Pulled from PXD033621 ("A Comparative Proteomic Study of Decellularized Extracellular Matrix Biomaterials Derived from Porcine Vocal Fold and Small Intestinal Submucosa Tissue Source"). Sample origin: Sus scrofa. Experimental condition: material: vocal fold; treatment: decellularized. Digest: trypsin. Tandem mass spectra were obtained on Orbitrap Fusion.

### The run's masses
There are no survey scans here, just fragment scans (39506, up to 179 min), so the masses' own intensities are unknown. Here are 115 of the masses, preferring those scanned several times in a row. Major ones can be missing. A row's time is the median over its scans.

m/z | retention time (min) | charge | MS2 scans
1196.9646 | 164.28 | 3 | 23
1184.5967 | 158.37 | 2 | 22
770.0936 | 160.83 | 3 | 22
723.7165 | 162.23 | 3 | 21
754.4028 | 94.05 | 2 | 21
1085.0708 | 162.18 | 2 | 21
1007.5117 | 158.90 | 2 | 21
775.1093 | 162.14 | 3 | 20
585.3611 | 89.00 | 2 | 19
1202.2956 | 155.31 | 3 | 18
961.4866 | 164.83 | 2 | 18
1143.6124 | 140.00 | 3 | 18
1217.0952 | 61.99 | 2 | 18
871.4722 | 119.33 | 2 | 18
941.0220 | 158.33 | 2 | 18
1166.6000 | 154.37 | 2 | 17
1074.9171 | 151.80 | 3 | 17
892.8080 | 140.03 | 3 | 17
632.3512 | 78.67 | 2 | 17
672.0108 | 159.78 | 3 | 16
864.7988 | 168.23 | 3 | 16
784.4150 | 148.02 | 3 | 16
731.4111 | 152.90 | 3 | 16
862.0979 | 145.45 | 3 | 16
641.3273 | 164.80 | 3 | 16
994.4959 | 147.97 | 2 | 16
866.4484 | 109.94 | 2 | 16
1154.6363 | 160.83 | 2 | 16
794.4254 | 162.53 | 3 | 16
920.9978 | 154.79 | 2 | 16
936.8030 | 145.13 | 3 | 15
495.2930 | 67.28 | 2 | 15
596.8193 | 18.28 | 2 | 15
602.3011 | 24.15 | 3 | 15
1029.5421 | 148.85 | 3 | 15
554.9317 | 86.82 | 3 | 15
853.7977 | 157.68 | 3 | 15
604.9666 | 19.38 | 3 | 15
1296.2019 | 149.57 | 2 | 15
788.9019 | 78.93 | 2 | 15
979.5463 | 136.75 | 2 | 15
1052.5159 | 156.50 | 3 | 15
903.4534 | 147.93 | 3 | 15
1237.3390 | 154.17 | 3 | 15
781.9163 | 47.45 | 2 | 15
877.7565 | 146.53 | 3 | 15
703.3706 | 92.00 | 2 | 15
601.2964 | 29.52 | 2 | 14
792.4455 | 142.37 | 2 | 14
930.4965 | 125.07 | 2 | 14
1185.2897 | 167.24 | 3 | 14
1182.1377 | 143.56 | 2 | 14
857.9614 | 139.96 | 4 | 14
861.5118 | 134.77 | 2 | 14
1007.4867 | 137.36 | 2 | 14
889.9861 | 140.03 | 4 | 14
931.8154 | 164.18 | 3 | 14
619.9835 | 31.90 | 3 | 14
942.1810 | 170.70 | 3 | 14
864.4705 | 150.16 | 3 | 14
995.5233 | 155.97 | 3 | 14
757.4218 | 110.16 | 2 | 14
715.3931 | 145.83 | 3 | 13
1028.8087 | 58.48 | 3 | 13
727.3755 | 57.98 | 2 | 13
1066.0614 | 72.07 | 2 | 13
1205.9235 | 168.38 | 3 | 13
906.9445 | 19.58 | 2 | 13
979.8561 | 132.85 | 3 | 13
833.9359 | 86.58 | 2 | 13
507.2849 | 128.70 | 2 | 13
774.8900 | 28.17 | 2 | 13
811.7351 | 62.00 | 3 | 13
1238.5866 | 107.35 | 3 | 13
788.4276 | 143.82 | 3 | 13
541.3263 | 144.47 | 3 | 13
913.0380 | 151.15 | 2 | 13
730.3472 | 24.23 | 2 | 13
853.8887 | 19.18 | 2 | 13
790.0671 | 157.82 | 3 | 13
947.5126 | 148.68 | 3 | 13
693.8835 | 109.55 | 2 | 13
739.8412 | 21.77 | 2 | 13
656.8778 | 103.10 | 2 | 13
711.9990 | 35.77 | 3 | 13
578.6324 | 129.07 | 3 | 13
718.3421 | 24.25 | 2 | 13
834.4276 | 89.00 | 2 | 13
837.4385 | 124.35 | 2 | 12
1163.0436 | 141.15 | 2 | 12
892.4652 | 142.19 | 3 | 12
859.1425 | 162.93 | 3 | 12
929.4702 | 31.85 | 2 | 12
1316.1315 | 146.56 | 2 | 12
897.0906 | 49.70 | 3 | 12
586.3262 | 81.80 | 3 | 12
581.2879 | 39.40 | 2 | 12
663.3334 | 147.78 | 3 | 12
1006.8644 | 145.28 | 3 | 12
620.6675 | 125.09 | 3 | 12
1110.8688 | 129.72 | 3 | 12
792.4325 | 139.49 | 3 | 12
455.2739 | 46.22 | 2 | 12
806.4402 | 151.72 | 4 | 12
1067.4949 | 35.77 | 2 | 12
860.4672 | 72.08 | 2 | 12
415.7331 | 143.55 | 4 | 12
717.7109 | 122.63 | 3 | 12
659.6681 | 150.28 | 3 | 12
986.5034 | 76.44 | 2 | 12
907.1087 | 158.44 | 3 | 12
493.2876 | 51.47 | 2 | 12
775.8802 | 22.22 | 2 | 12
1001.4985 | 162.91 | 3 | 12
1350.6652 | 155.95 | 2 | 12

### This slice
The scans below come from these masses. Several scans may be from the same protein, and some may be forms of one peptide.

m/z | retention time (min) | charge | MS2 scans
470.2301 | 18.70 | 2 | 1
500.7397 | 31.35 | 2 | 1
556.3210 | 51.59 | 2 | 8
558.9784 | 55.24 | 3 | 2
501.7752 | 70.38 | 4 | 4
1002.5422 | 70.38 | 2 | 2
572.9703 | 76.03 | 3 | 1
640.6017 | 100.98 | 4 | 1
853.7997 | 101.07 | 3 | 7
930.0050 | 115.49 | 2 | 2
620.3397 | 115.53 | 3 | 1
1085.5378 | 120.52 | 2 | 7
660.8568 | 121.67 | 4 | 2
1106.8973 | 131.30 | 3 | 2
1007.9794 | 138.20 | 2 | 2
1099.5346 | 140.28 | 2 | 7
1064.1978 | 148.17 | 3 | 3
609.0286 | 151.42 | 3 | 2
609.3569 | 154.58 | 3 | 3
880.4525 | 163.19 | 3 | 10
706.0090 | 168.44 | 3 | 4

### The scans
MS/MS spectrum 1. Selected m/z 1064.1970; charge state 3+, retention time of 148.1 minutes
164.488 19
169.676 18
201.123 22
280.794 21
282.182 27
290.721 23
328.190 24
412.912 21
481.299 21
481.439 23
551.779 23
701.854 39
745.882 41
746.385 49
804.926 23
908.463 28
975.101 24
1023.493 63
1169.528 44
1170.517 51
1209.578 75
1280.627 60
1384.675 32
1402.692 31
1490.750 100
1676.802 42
Peaks accounted for:
y(7)	908.463
y(8)	1023.493
y(9)	1209.578
y(10)	1280.627
y(12)	1490.750
y(12)(2+)	745.882
b(14)	1402.692
b(14)-H2O	1384.675
int. SI	201.123
int. PLA	282.182
y(12)(2+) iso1	746.385
Rank 1: QDATSTINSIASNVIGQPLAWDFVQSNWK (low)
From: Aminopeptidase N (ANPEP, P15145), if the peptide is right

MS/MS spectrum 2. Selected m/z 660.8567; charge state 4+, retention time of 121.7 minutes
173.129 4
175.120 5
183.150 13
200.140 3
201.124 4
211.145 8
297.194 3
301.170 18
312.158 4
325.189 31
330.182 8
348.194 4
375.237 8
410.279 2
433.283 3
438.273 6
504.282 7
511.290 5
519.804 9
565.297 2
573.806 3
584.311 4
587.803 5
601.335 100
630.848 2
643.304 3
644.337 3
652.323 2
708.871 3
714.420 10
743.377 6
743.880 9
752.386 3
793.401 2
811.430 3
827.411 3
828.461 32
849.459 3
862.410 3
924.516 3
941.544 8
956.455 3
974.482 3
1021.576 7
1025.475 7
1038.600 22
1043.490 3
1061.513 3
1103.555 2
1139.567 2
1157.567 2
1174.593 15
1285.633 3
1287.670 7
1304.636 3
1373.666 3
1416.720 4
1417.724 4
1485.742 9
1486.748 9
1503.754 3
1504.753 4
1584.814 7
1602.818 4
Peaks accounted for:
y(1)	175.120
y(3)	375.237
y(4)	504.282
y(5)	601.335
y(5)(2+)	301.170
y(6)	714.420
y(7)	828.461
y(8)	941.544
y(9)	1038.600
y(9)(2+)	519.804
b(2)	201.124
b(3)	348.194
b(9)	1103.555
b(10)	1174.593
b(10)(2+)	587.803
b(11)	1287.670
b(11)(2+)	644.337
b(12)	1416.720
b(12)(2+)	708.871
b(13)	1503.754
b(13)(2+)	752.386
b(14)	1602.818
y(5)-NH3	584.311
y(7)-NH3	811.430
y(8)-NH3	924.516
y(9)-NH3	1021.576
y(9)-NH3(2+)	511.290
b(3)-H2O	330.182
b(10)-NH3	1157.567
b(13)-H2O	1485.742
b(13)-H2O(2+)	743.377
b(14)-H2O	1584.814
b(14)-NH3(2+)	793.401
a(2)	173.129
int. PL-CO	183.150
int. PL	211.145
int. PLN	325.189
int. PLNL	438.273
b(13)-H2O(2+) iso1	743.880
b(12) iso1	1417.724
b(13)-H2O iso1	1486.748
b(13) iso1	1504.753
Rank 1: LSFLYLDHNALESVPLNLPESLR (very high)
From: Mimecan (OGN, A0A8D0X3E2)

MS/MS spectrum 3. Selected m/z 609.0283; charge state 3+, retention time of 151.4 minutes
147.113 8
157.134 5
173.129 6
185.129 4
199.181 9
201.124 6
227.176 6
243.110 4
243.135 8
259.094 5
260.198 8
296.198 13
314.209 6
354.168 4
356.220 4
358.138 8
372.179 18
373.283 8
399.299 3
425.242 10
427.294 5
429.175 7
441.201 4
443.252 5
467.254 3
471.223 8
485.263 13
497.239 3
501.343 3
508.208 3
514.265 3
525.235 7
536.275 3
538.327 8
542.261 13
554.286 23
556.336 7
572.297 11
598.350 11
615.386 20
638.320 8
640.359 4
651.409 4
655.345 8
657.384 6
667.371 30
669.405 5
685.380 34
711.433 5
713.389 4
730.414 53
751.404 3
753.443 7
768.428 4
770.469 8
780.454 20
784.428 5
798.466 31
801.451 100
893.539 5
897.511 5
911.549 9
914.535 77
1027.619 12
Peaks accounted for:
y(1)	147.113
y(2)	260.198
y(3)	373.283
y(4)	501.343
y(5)	615.386
y(6)	730.414
y(7)	801.451
y(8)	914.535
y(9)	1027.619
b(2)	201.124
b(3)	314.209
b(4)	427.294
b(5)	556.336
b(6)	685.380
b(7)	798.466
b(8)	911.549
y(6)-NH3	713.389
y(7)-NH3	784.428
y(8)-NH3	897.511
b(3)-H2O	296.198
b(5)-H2O	538.327
b(6)-H2O	667.371
b(7)-H2O	780.454
b(8)-H2O	893.539
a(2)	173.129
a(4)	399.299
a(6)	657.384
a(7)	770.469
int. LA-CO	157.134
int. LA	185.129
int. LL-CO	199.181
int. LL	227.176
int. NQ	243.110
int. LE	243.135
int. EE	259.094
int. LEE-H2O	354.168
int. LLE	356.220
int. DNQ	358.138
int. LEE	372.179
int. ADNQ	429.175
int. SLLE	443.252
int. DNQL	471.223
int. LLEE	485.263
Rank 1: LSLLEELILADNQLLK (very high)
From: Mimecan (OGN, A0A8D0X3E2)

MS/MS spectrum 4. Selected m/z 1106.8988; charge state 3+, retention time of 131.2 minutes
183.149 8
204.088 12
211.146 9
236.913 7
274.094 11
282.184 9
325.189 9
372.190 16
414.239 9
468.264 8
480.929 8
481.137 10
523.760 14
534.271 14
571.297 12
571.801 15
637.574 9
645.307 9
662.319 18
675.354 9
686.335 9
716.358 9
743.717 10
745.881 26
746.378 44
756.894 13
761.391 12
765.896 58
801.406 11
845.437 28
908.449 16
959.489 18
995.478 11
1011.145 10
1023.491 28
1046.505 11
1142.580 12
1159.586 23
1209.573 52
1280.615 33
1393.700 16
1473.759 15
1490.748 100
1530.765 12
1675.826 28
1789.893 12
Peaks accounted for:
y(4)	534.271
y(5)	662.319
y(6)	761.391
y(7)	908.449
y(8)	1023.491
y(9)	1209.573
y(10)	1280.615
y(11)	1393.700
y(12)	1490.748
y(12)(2+)	745.881
y(14)	1675.826
b(3)	372.190
b(8)	845.437
b(9)	959.489
b(10)	1046.505
b(10)(2+)	523.760
b(11)	1159.586
b(14)(2+)	716.358
b(15)	1530.765
b(15)(2+)	765.896
y(5)-NH3	645.307
y(13)-NH3(2+)	801.406
b(11)-NH3	1142.580
b(11)-H2O(2+)	571.297
b(15)-H2O(2+)	756.894
int. PL-CO	183.149
int. PL	211.146
int. PLA	282.184
int. SNVI	414.239
int. PLAW	468.264
b(11)-H2O(2+) iso1	571.801
y(12)(2+) iso1	746.378
Rank 1: KQDATSTINSIASNVIGQPLAWDFVQSNWK (very high)
From: Aminopeptidase N (ANPEP, P15145)

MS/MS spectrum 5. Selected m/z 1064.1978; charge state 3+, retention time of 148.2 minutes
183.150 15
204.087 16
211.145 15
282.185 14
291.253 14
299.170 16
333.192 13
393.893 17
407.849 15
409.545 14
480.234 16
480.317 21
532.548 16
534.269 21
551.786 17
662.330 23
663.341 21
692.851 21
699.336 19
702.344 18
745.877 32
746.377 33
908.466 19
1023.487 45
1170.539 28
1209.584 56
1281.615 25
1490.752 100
Relative to scan 4, the neutral mass is about 128.10 Da lighter. Recurring here: scan 4's y(4), y(5), y(7), y(8), y(9), y(12) and y(12)(2+).
Peaks accounted for:
y(2)	333.192
y(4)	534.269
y(5)	662.330
y(7)	908.466
y(8)	1023.487
y(9)	1209.584
y(12)	1490.752
y(12)(2+)	745.877
b(7)-H2O	699.336
int. PL-CO	183.150
int. PL	211.145
int. PLA	282.185
int. IGQ	299.170
y(12)(2+) iso1	746.377
Rank 1: QDATSTINSIASNVIGQPLAWDFVQSNWK (high)
From: Aminopeptidase N (ANPEP, P15145)

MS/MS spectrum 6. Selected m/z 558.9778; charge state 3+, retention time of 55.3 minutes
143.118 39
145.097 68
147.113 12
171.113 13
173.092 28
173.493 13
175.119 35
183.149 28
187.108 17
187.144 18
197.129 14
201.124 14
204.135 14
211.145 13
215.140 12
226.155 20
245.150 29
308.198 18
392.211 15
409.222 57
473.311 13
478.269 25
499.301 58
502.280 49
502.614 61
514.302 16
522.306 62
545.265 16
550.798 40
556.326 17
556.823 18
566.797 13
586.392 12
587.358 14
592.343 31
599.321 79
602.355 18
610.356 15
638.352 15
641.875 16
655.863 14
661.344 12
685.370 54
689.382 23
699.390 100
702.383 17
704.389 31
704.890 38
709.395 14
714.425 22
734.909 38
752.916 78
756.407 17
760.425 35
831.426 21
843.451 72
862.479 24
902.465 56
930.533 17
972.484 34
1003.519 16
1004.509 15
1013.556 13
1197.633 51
Peaks accounted for:
y(1)	175.119
y(3)	409.222
y(4)	522.306
y(5)	685.370
y(6)	756.407
y(8)	972.484
y(9)(2+)	550.798
y(10)	1197.633
y(10)(2+)	599.321
y(11)(2+)	655.863
y(12)(2+)	704.389
y(13)(2+)	752.916
y(13)(3+)	502.280
b(2)	171.113
a(2)	143.118
int. PPL	308.198
y(13)(3+) iso1	502.614
y(12)(2+) iso1	704.890
Rank 1: AVPPLPKESAYLYAR (very high)
From: Mimecan (OGN, A0A8D0X3E2)

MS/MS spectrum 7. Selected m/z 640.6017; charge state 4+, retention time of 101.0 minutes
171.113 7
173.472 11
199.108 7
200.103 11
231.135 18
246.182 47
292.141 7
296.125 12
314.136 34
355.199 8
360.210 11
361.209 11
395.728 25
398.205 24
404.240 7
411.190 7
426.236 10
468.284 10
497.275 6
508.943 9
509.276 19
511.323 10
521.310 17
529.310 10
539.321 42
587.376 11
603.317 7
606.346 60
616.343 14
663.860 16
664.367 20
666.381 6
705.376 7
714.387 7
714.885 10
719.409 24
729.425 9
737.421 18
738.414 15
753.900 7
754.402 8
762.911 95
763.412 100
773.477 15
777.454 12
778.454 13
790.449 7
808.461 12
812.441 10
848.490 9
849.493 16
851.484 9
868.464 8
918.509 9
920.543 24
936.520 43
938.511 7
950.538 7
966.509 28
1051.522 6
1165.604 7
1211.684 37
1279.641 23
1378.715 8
Peaks accounted for:
y(2)	246.182
y(3)	361.209
y(5)	587.376
y(7)	773.477
y(8)	920.543
y(9)(2+)	529.310
y(11)	1211.684
y(11)(2+)	606.346
y(12)(2+)	663.860
y(13)(2+)	714.387
y(14)(2+)	762.911
y(14)(3+)	508.943
y(15)(2+)	812.441
b(4)	355.199
b(5)	426.236
b(6)	539.321
b(8)	737.421
b(9)	808.461
b(10)	936.520
y(13)-H2O(2+)	705.376
y(14)-H2O(2+)	753.900
y(14)-NH3(2+)	754.402
b(6)-H2O	521.310
b(8)-H2O	719.409
b(9)-H2O	790.449
b(10)-H2O	918.509
a(6)	511.323
int. VA	171.113
int. PT	199.108
int. AQ	200.103
int. PGH	292.141
int. PTD-H2O	296.125
int. PTD	314.136
int. PTAQ	398.205
int. PTDP	411.190
int. PSVAL	468.284
int. PTAQV	497.275
y(12)(2+) iso1	664.367
y(13)(2+) iso1	714.885
y(14)(2+) iso1	763.412
Rank 1: APSVALPTAQVPTDPGHFSVLLDVK (very high)
From: Heat shock protein beta-6 (HSPB6, A0A4X1TIY7)

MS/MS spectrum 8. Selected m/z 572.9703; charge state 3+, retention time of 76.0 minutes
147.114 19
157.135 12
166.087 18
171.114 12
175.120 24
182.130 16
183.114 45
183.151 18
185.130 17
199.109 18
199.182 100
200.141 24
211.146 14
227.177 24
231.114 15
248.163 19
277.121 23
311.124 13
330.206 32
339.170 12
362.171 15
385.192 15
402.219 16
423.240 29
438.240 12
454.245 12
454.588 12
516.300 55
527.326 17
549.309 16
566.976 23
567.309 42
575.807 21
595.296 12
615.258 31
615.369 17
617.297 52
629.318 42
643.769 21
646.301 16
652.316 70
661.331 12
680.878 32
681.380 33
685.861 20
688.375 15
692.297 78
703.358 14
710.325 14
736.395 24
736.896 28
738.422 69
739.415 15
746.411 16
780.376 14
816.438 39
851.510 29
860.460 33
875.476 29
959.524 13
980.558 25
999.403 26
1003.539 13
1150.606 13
Peaks accounted for:
y(1)	147.114
y(2)	248.163
y(6)	738.422
y(7)	875.476
y(7)(2+)	438.240
y(8)	1003.539
y(9)	1150.606
y(9)(2+)	575.807
y(11)(2+)	680.878
b(4)	454.245
y(12)-H2O(2+)	736.395
y(12)-NH3(2+)	736.896
b(3)-H2O	339.170
b(5)-H2O	549.309
a(2)	200.141
precursor-H2O(3+)	566.976
precursor-NH3(3+)	567.309
y(11)(2+) iso1	681.380
Rank 1: QVEPLFQHFETLTK (high)
From: Aminopeptidase N (ANPEP, P15145)

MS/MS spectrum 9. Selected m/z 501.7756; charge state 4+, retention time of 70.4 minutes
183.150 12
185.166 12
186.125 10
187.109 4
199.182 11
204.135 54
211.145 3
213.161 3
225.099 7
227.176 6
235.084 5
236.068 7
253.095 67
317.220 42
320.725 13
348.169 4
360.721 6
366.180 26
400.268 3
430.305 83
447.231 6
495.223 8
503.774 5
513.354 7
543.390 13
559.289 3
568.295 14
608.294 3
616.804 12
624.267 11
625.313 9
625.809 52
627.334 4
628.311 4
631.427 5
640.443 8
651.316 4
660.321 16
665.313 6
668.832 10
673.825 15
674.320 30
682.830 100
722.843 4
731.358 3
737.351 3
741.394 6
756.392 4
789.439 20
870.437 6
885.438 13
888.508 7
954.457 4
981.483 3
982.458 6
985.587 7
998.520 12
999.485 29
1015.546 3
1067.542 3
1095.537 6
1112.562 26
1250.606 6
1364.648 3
Peaks accounted for:
y(2)	204.135
y(3)	317.220
y(4)	430.305
y(5)	543.390
y(6)	640.443
y(6)(2+)	320.725
b(2)	253.095
b(3)	366.180
b(4)	495.223
b(5)	624.267
b(6)	737.351
b(7)(2+)	447.231
b(8)(2+)	503.774
b(9)(2+)	568.295
b(10)	1250.606
b(10)(2+)	625.809
b(11)	1364.648
b(11)(2+)	682.830
b(12)(2+)	731.358
y(2)-H2O	186.125
y(2)-NH3	187.109
b(2)-H2O	235.084
b(3)-H2O	348.169
b(9)-H2O(2+)	559.289
b(10)-H2O(2+)	616.804
b(11)-H2O(2+)	673.825
b(11)-NH3(2+)	674.320
b(12)-NH3(2+)	722.843
a(2)	225.099
int. PI-CO	183.150
int. II-CO	199.182
int. PI	211.145
int. II	227.176
Rank 1: DHIEEIRLEDNPIILGK (very high)
From: Mimecan (OGN, A0A8D0X3E2)

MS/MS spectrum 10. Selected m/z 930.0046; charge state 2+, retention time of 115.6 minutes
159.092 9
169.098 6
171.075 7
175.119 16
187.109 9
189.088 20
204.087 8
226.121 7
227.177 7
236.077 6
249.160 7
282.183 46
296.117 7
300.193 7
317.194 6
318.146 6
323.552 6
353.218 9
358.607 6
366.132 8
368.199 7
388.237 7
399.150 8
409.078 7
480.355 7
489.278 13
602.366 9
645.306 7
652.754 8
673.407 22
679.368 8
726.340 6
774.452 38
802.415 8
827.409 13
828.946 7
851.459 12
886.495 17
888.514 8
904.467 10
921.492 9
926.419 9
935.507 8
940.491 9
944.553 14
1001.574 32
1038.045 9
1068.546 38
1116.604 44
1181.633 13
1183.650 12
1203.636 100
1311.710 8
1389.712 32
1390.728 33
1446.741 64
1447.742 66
Peaks accounted for:
y(1)	175.119
y(3)	317.194
y(4)	388.237
y(5)	489.278
y(6)	602.366
y(7)	673.407
y(8)	774.452
y(10)	944.553
y(11)	1001.574
y(12)	1116.604
y(13)	1203.636
y(14)	1389.712
y(15)	1446.741
b(2)	187.109
b(3)	300.193
b(2)-H2O	169.098
b(3)-H2O	282.183
precursor-NH3(2+)	921.492
int. LL	227.177
immonium W	159.092
y(14) iso1	1390.728
y(15) iso1	1447.742
Rank 1: VSLLGWSDGGITALTAAAR (very high)
From: Biphenyl hydrolase like (BPHL, A0A4X1SPF5)

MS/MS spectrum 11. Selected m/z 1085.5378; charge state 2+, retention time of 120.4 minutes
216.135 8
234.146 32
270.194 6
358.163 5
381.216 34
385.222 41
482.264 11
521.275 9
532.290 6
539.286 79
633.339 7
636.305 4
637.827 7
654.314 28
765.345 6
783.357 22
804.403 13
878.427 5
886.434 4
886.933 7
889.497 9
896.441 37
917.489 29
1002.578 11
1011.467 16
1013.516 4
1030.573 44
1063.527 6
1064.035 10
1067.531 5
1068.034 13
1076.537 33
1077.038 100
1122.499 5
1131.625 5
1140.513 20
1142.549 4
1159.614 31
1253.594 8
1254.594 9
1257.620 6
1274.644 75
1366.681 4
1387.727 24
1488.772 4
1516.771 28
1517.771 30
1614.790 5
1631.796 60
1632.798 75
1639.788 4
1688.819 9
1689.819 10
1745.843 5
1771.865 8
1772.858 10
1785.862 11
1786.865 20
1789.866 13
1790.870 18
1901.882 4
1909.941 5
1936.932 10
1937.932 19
Peaks accounted for:
y(2)	234.146
y(3)	381.216
y(4)	482.264
y(5)	539.286
y(6)	654.314
y(7)	783.357
y(8)	896.441
y(9)	1011.467
y(10)	1140.513
y(11)	1253.594
y(12)	1366.681
y(16)	1785.862
b(2)	270.194
b(3)	385.222
b(4)	532.290
b(5)	633.339
b(7)	804.403
b(8)	917.489
b(9)	1030.573
b(10)	1159.614
b(11)	1274.644
b(11)(2+)	637.827
b(12)	1387.727
b(13)	1516.771
b(14)	1631.796
b(15)	1688.819
b(16)	1789.866
b(17)	1936.932
y(2)-H2O	216.135
y(5)-H2O	521.275
y(6)-H2O	636.305
y(7)-H2O	765.345
y(8)-H2O	878.427
y(10)-H2O	1122.499
b(11)-NH3	1257.620
b(16)-H2O	1771.865
b(16)-NH3	1772.858
b(16)-H2O(2+)	886.434
b(16)-NH3(2+)	886.933
a(8)	889.497
a(9)	1002.578
a(10)	1131.625
a(13)	1488.772
precursor-H2O(2+)	1076.537
precursor-NH3(2+)	1077.038
int. IED	358.163
y(11) iso1	1254.594
b(13) iso1	1517.771
b(14) iso1	1632.798
b(15) iso1	1689.819
y(16) iso1	1786.865
b(16) iso1	1790.870
b(17) iso1	1937.932
Rank 1: RLDFTGNLIEDIEDGTFSK (very high)
From: Mimecan (OGN, A0A8D0X3E2)

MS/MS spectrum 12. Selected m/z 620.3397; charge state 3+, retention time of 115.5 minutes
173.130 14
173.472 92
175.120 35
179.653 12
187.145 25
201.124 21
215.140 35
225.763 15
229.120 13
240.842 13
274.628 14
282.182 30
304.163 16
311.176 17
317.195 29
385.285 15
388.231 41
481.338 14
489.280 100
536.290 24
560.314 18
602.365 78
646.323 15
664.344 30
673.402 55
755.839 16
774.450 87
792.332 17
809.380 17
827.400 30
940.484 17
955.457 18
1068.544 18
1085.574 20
Same neutral mass as scan 10, in a different charge state and at about the same time. Shared peaks include scan 10's y(1), y(3), y(4), y(5), y(6), y(7) and y(8).
Peaks accounted for:
y(1)	175.120
y(3)	317.195
y(4)	388.231
y(5)	489.280
y(6)	602.365
y(7)	673.402
y(8)	774.450
b(11)	1085.574
b(3)-H2O	282.182
int. SL-CO	173.130
int. IT-CO	187.145
int. SL	201.124
int. IT	215.140
Rank 1: VSLLGWSDGGITALTAAAR (high)
From: Biphenyl hydrolase like (BPHL, A0A4X1SPF5)

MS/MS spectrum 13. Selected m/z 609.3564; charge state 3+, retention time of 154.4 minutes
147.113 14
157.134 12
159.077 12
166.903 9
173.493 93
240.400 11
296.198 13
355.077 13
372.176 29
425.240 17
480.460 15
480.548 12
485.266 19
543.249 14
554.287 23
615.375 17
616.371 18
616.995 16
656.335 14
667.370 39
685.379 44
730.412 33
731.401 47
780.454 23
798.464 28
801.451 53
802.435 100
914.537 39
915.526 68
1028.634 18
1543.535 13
Compared with scan 3, the neutral mass is about 0.98 Da heavier. Shared peaks include scan 3's b(6), b(7) and y(1). Shifted by that mass: that scan's y(5) to 616.371, y(6) to 731.401, y(7) to 802.435, y(8) to 915.526.
Peaks accounted for:
y(1)	147.113
y(5)	616.371
y(6)	731.401
y(7)	802.435
y(8)	915.526
b(6)	685.379
b(7)	798.464
b(3)-H2O	296.198
b(6)-H2O	667.370
b(7)-H2O	780.454
int. LEE	372.176
int. LLEE	485.266
Rank 1: LSLLEELILADN(+0.98)QLLK (moderate); LSLLEELILADNQ(+0.98)LLK (very low)
Too few site-determining ions to place the modification firmly.
From: Mimecan (OGN, A0A8D0X3E2)

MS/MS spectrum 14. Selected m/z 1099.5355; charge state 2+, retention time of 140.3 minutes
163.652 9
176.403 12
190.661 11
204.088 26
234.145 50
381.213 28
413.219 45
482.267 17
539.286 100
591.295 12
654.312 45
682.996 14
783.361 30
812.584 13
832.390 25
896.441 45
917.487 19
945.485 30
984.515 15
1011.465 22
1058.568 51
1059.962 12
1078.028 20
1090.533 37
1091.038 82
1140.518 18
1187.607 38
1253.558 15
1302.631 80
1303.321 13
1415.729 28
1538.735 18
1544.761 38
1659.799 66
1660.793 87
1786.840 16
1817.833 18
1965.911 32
Compared with scan 11, the neutral mass is about 28.00 Da heavier. The peaks in common include that scan's y(3), y(4), y(5), y(6), y(7), y(8), y(9) and y(10). Moved by the same mass: that scan's b(3) to 413.219, b(7) to 832.390, b(8) to 945.485, b(9) to 1058.568, b(10) to 1187.607.
Peaks accounted for:
y(2)	234.145
y(3)	381.213
y(4)	482.267
y(5)	539.286
y(6)	654.312
y(7)	783.361
y(8)	896.441
y(9)	1011.465
y(10)	1140.518
b(3)	413.219
b(7)	832.390
b(8)	945.485
b(9)	1058.568
b(10)	1187.607
b(11)	1302.631
b(12)	1415.729
b(13)	1544.761
b(14)	1659.799
b(16)	1817.833
a(8)	917.487
precursor-H2O(2+)	1090.533
precursor-NH3(2+)	1091.038
b(14) iso1	1660.793
Rank 1: (+27.99)-RLDFTGNLIEDIEDGTFSK (moderate)
From: Mimecan (OGN, A0A8D0X3E2), if the peptide is right

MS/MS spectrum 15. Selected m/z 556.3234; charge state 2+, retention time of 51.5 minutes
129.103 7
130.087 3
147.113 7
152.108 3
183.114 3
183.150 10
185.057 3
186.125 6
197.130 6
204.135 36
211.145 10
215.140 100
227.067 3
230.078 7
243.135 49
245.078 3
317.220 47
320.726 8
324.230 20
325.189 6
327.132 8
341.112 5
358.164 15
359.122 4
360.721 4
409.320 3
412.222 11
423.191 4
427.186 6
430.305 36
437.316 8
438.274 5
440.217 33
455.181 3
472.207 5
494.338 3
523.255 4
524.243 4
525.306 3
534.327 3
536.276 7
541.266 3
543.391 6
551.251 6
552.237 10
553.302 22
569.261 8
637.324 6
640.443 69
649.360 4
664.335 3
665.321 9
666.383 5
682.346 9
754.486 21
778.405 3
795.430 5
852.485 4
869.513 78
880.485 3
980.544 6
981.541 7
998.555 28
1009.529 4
Compared with scan 9, the neutral mass is about 892.44 Da lighter. The peaks in common include that scan's y(2), y(3), y(4), y(5), y(6) and y(6)(2+). Moved by the same mass: scan 9's b(10) to 358.164 (b(3) here), b(11) to 472.207 (b(4) here).
Peaks accounted for:
y(1)	147.113
y(2)	204.135
y(3)	317.220
y(4)	430.305
y(5)	543.391
y(6)	640.443
y(6)(2+)	320.726
y(7)	754.486
y(8)	869.513
y(9)	998.555
b(2)	243.135
b(3)	358.164
b(4)	472.207
b(5)	569.261
b(6)	682.346
b(7)	795.430
y(1)-H2O	129.103
y(1)-NH3	130.087
y(2)-H2O	186.125
y(8)-NH3	852.485
y(9)-H2O	980.544
b(4)-NH3	455.181
b(5)-H2O	551.251
b(5)-NH3	552.237
b(6)-H2O	664.335
b(6)-NH3	665.321
b(7)-NH3	778.405
a(2)	215.140
a(5)	541.266
int. PI-CO	183.150
int. PI	211.145
int. ED-H2O	227.067
int. DN	230.078
int. ED	245.078
int. PII	324.230
int. NPI	325.189
int. DNP	327.132
int. EDN-H2O	341.112
int. EDN	359.122
int. PIIL	437.316
int. NPII	438.274
int. DNPI	440.217
int. PIILG	494.338
y(9)-H2O iso1	981.541
Rank 1: LEDNPIILGK (very high)
From: Mimecan (OGN, A0A8D0X3E2)

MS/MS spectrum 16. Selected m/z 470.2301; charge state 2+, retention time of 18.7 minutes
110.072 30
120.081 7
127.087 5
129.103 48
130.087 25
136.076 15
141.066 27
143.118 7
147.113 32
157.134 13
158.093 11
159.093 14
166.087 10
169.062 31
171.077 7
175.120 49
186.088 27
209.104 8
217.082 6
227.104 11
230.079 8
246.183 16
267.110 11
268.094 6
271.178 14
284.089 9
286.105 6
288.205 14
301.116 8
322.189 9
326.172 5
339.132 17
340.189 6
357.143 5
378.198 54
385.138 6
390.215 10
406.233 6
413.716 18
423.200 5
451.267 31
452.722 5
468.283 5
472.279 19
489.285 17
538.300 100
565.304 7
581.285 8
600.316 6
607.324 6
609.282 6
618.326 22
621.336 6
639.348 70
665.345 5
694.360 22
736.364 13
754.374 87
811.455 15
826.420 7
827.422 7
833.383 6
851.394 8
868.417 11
Peaks accounted for:
y(1)	175.120
y(2)	288.205
y(3)	451.267
y(4)	538.300
y(5)	639.348
y(6)	754.374
y(7)	868.417
b(2)	186.088
b(3)	301.116
y(2)-NH3	271.178
y(5)-H2O	621.336
y(6)-H2O	736.364
y(7)-NH3	851.394
b(2)-NH3	169.062
b(3)-NH3	284.089
b(4)-NH3	385.138
a(2)	158.093
int. DT	217.082
int. ND	230.079
immonium Y	136.076
Rank 1: ANDTSYIR (very high)
From: Mimecan (OGN, A0A8D0X3E2)

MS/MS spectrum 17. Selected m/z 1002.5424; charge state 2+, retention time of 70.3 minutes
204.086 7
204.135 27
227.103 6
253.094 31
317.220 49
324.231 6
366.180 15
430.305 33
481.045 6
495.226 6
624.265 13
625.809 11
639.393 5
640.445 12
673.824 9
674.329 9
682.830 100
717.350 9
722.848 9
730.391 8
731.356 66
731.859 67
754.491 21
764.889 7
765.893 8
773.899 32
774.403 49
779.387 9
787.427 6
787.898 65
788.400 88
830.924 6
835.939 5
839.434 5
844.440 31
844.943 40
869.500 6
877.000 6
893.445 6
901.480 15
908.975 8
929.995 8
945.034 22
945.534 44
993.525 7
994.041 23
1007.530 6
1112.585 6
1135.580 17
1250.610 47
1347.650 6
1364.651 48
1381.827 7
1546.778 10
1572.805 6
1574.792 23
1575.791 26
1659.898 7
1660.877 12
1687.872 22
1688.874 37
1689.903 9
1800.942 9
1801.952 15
Same neutral mass as scan 9, in a different charge state and at about the same time. Recurring here: scan 9's b(10)(2+), b(11), b(11)(2+), b(12)(2+), y(2), y(3), y(4) and y(6).
Peaks accounted for:
y(2)	204.135
y(3)	317.220
y(4)	430.305
y(6)	640.445
y(7)	754.491
y(16)(2+)	945.034
b(2)	253.094
b(3)	366.180
b(4)	495.226
b(5)	624.265
b(7)	893.445
b(9)	1135.580
b(10)	1250.610
b(10)(2+)	625.809
b(11)	1364.651
b(11)(2+)	682.830
b(12)(2+)	731.356
b(13)	1574.792
b(13)(2+)	787.898
b(14)	1687.872
b(14)(2+)	844.440
b(15)	1800.942
b(11)-H2O(2+)	673.824
b(12)-NH3(2+)	722.848
b(13)-NH3(2+)	779.387
precursor-NH3(2+)	994.041
int. PII	324.231
b(11)-H2O(2+) iso1	674.329
b(12)(2+) iso1	731.859
b(13)(2+) iso1	788.400
b(14)(2+) iso1	844.943
y(16)(2+) iso1	945.534
b(13) iso1	1575.791
b(14) iso1	1688.874
b(15) iso1	1801.952
Rank 1: DHIEEIRLEDNPIILGK (very high)
From: Mimecan (OGN, A0A8D0X3E2)

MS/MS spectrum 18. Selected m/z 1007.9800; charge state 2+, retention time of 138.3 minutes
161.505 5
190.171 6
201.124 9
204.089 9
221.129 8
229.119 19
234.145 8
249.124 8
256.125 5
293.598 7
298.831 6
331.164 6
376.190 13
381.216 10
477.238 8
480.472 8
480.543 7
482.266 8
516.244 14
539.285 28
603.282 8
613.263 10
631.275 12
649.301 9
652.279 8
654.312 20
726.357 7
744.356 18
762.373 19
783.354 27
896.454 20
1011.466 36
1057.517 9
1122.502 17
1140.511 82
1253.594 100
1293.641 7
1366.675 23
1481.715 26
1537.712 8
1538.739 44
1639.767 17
Against scan 11, this peptide measures about 155.12 Da lighter. Shared peaks include that scan's y(5), y(6), y(7), y(8), y(9), y(10), y(11) and y(12). Moved by the same mass: scan 11's b(8) to 762.373 (b(7) here).
Peaks accounted for:
y(2)	234.145
y(3)	381.216
y(4)	482.266
y(5)	539.285
y(6)	654.312
y(7)	783.354
y(8)	896.454
y(9)	1011.466
y(10)	1140.511
y(11)	1253.594
y(12)	1366.675
y(13)	1481.715
y(14)	1538.739
y(15)	1639.767
b(2)	229.119
b(3)	376.190
b(4)	477.238
b(7)	762.373
y(10)-H2O	1122.502
b(5)-H2O	516.244
b(6)-H2O	631.275
b(7)-H2O	744.356
a(2)	201.124
int. FT-CO	221.129
int. FT	249.124
Rank 1: LDFTGN(+0.98)LIEDIEDGTFSK (very high)
From: Mimecan (OGN, A0A8D0X3E2)

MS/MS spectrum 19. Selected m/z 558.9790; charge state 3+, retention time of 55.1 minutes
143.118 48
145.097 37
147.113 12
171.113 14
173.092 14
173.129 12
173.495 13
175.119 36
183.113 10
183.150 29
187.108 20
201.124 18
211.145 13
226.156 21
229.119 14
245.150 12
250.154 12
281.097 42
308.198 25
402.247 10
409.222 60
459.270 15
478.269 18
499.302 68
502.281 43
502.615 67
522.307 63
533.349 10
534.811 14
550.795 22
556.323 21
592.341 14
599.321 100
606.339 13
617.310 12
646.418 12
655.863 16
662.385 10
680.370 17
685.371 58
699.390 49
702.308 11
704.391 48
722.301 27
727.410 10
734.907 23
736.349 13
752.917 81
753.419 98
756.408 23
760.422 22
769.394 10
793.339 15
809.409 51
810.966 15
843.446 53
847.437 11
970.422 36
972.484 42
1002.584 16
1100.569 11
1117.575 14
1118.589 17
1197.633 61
Same precursor as scan 6 and at about the same time. Recurring here: scan 6's y(8), y(9)(2+), y(10), y(10)(2+), y(11)(2+), y(12)(2+), y(13)(2+) and y(13)(3+).
Peaks accounted for:
y(1)	175.119
y(3)	409.222
y(4)	522.307
y(5)	685.371
y(6)	756.408
y(7)	843.446
y(8)	972.484
y(9)(2+)	550.795
y(10)	1197.633
y(10)(2+)	599.321
y(11)(2+)	655.863
y(12)(2+)	704.391
y(13)(2+)	752.917
y(13)(3+)	502.281
b(2)	171.113
b(3)-H2O	250.154
a(2)	143.118
int. PL-CO	183.150
int. PL	211.145
int. PK	226.156
int. PPL	308.198
int. PPLPK	533.349
y(13)(3+) iso1	502.615
y(13)(2+) iso1	753.419
Rank 1: AVPPLPKESAYLYAR (very high)
From: Mimecan (OGN, A0A8D0X3E2)

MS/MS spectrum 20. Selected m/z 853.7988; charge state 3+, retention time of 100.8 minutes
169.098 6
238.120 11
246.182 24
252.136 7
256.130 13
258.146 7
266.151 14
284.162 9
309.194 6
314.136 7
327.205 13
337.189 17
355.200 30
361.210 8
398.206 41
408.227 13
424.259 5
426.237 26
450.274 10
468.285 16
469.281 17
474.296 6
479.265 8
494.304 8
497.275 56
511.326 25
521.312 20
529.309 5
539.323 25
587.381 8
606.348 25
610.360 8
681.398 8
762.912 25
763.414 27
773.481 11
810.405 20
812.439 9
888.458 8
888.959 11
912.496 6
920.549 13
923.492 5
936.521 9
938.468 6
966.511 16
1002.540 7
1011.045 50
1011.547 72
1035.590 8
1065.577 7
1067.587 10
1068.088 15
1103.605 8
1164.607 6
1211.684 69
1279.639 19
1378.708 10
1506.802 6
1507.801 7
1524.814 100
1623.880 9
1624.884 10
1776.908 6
Same neutral mass as scan 7, at another charge and at about the same time. Shared peaks include that scan's y(5), y(7), y(8), y(9)(2+), y(11), y(11)(2+), y(14)(2+) and y(15)(2+).
Peaks accounted for:
y(2)	246.182
y(3)	361.210
y(4)	474.296
y(5)	587.381
y(7)	773.481
y(8)	920.549
y(9)(2+)	529.309
y(11)	1211.684
y(11)(2+)	606.348
y(14)	1524.814
y(14)(2+)	762.912
y(15)	1623.880
y(15)(2+)	812.439
y(19)(2+)	1011.045
y(20)(2+)	1067.587
b(2)	169.098
b(3)	256.130
b(4)	355.200
b(5)	426.237
b(6)	539.323
b(10)	936.521
b(11)	1035.590
y(14)-H2O	1506.802
y(14)-NH3	1507.801
y(19)-NH3(2+)	1002.540
b(3)-H2O	238.120
b(4)-H2O	337.189
b(5)-H2O	408.227
b(6)-H2O	521.312
a(4)	327.205
a(6)	511.326
int. SVA	258.146
int. PSV-H2O	266.151
int. PSV	284.162
int. PTD	314.136
int. PTAQ	398.206
int. PSVAL	468.285
int. PTAQV	497.275
y(14)(2+) iso1	763.414
y(19)(2+) iso1	1011.547
y(20)(2+) iso1	1068.088
y(15) iso1	1624.884
Rank 1: APSVALPTAQVPTDPGHFSVLLDVK (very high)
From: Heat shock protein beta-6 (HSPB6, A0A4X1TIY7)

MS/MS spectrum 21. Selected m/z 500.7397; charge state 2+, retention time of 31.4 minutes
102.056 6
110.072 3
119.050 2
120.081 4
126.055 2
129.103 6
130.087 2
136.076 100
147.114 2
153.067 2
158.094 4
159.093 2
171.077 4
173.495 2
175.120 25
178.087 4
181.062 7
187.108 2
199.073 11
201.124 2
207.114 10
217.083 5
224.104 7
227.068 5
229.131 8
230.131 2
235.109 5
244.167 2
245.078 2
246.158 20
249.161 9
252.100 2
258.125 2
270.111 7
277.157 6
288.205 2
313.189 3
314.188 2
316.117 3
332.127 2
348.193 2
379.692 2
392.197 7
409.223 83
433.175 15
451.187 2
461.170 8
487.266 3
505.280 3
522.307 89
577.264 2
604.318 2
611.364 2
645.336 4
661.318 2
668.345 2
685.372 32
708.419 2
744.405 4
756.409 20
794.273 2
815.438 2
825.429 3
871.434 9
Against scan 6, the neutral mass is about 674.45 Da lighter. Recurring here: scan 6's y(1), y(3), y(4), y(5) and y(6).
Peaks accounted for:
y(1)	175.120
y(2)	246.158
y(3)	409.223
y(4)	522.307
y(5)	685.372
y(6)	756.409
y(7)	871.434
b(2)	245.078
b(3)	316.117
y(1)-NH3	158.094
y(2)-NH3	229.131
y(3)-NH3	392.197
y(4)-NH3	505.280
y(5)-NH3	668.345
b(2)-H2O	227.068
b(4)-H2O	461.170
a(1)	102.056
a(2)	217.083
int. AY-CO	207.114
int. AY	235.109
int. YL-CO	249.161
int. YL	277.157
int. AYL	348.193
immonium Y	136.076
Rank 1: ES(+27.99)AYLYAR (low); (+27.99)-ESAYLYAR (low)
Too few site-determining ions to place the modification firmly.
From: Mimecan (OGN, A0A8D0X3E2)

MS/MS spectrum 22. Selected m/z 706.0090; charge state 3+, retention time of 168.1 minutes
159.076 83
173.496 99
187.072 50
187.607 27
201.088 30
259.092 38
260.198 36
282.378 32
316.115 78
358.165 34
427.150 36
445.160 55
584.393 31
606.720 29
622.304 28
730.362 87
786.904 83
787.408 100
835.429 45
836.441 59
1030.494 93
Peaks accounted for: -
Rank 1: no confident match

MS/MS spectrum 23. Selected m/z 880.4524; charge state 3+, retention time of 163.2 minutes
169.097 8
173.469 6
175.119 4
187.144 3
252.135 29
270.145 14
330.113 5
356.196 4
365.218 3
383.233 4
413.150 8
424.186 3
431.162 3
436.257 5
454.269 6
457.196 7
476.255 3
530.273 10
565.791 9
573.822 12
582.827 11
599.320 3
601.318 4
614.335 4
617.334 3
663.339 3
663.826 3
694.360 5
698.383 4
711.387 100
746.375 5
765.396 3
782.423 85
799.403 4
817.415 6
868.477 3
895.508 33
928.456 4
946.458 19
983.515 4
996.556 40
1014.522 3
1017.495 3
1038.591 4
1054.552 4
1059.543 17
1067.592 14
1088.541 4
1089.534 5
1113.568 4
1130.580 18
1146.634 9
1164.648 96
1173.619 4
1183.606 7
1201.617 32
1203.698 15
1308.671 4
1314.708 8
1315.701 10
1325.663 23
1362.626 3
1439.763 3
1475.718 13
Peaks accounted for:
y(1)	175.119
y(4)	614.335
y(5)	711.387
y(5)(2+)	356.196
y(6)	782.423
y(7)	895.508
y(8)	996.556
y(9)	1067.592
y(10)	1164.648
y(10)(2+)	582.827
y(11)	1325.663
y(11)(2+)	663.339
b(6)	617.334
b(7)	746.375
b(8)	817.415
b(9)	946.458
b(10)	1059.543
b(11)	1130.580
b(12)	1201.617
b(13)	1314.708
b(14)	1475.718
y(5)-NH3	694.360
y(6)-NH3	765.396
y(10)-H2O	1146.634
y(10)-H2O(2+)	573.822
b(6)-H2O	599.320
b(8)-H2O	799.403
b(12)-H2O	1183.606
a(12)	1173.619
int. PA	169.097
int. PAT-H2O	252.135
int. PAT	270.145
int. C(+58.01)PA	330.113
int. PATL	383.233
int. PYY	424.186
int. C(+58.01)PAT	431.162
int. PATLA	454.269
b(13) iso1	1315.701
Rank 1: FGEGLLEAELAALC(+58.01)PATLAPYYLR (very high)
From: Heat shock protein beta-6 (HSPB6, A0A4X1TIY7)

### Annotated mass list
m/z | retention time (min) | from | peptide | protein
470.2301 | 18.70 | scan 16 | ANDTSYIR | OGN
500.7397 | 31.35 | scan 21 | ES(+27.99)AYLYAR (site uncertain) | OGN
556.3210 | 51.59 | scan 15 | LEDNPIILGK | OGN
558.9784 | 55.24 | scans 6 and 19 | AVPPLPKESAYLYAR | OGN
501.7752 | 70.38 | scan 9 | DHIEEIRLEDNPIILGK | OGN
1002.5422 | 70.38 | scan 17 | DHIEEIRLEDNPIILGK | OGN
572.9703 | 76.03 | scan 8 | QVEPLFQHFETLTK | ANPEP
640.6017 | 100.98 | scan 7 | APSVALPTAQVPTDPGHFSVLLDVK | HSPB6
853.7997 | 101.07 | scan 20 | APSVALPTAQVPTDPGHFSVLLDVK | HSPB6
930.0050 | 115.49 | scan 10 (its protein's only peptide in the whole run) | VSLLGWSDGGITALTAAAR | BPHL (rests on one peptide)
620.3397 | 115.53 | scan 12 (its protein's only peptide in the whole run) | VSLLGWSDGGITALTAAAR | BPHL (rests on one peptide)
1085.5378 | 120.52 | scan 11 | RLDFTGNLIEDIEDGTFSK | OGN
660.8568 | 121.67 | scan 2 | LSFLYLDHNALESVPLNLPESLR | OGN
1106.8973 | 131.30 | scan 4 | KQDATSTINSIASNVIGQPLAWDFVQSNWK | ANPEP
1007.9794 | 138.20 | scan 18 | LDFTGN(+0.98)LIEDIEDGTFSK | OGN
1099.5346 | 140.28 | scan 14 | (+27.99)-RLDFTGNLIEDIEDGTFSK (uncertain) | OGN, if the peptide is right
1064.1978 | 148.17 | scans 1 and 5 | QDATSTINSIASNVIGQPLAWDFVQSNWK | ANPEP
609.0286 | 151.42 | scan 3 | LSLLEELILADNQLLK | OGN
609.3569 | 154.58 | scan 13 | LSLLEELILADN(+0.98)QLLK (site uncertain) | OGN
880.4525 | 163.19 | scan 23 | FGEGLLEAELAALC(+58.01)PATLAPYYLR | HSPB6
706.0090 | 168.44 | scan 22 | unknown | -

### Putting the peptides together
- Scans 2, 3, 6, 9, 11, 13, 15, 16, 17, 18, 19 and 21: 9 peptides of Mimecan (OGN, A0A8D0X3E2). These scans cover residues 113-127, 147-181, 215-237 and 257-281 of its 298 residues. Scan 14 may belong here too.
- Scans 4, 5 and 8: 3 peptides of Aminopeptidase N (ANPEP, P15145). These scans cover residues 722-735 and 853-882 of its 963 residues. Scan 1 may belong here too.
- Scans 7, 20 and 23: 2 peptides of Heat shock protein beta-6 (HSPB6, A0A4X1TIY7). These scans cover residues 33-81 of its 163 residues.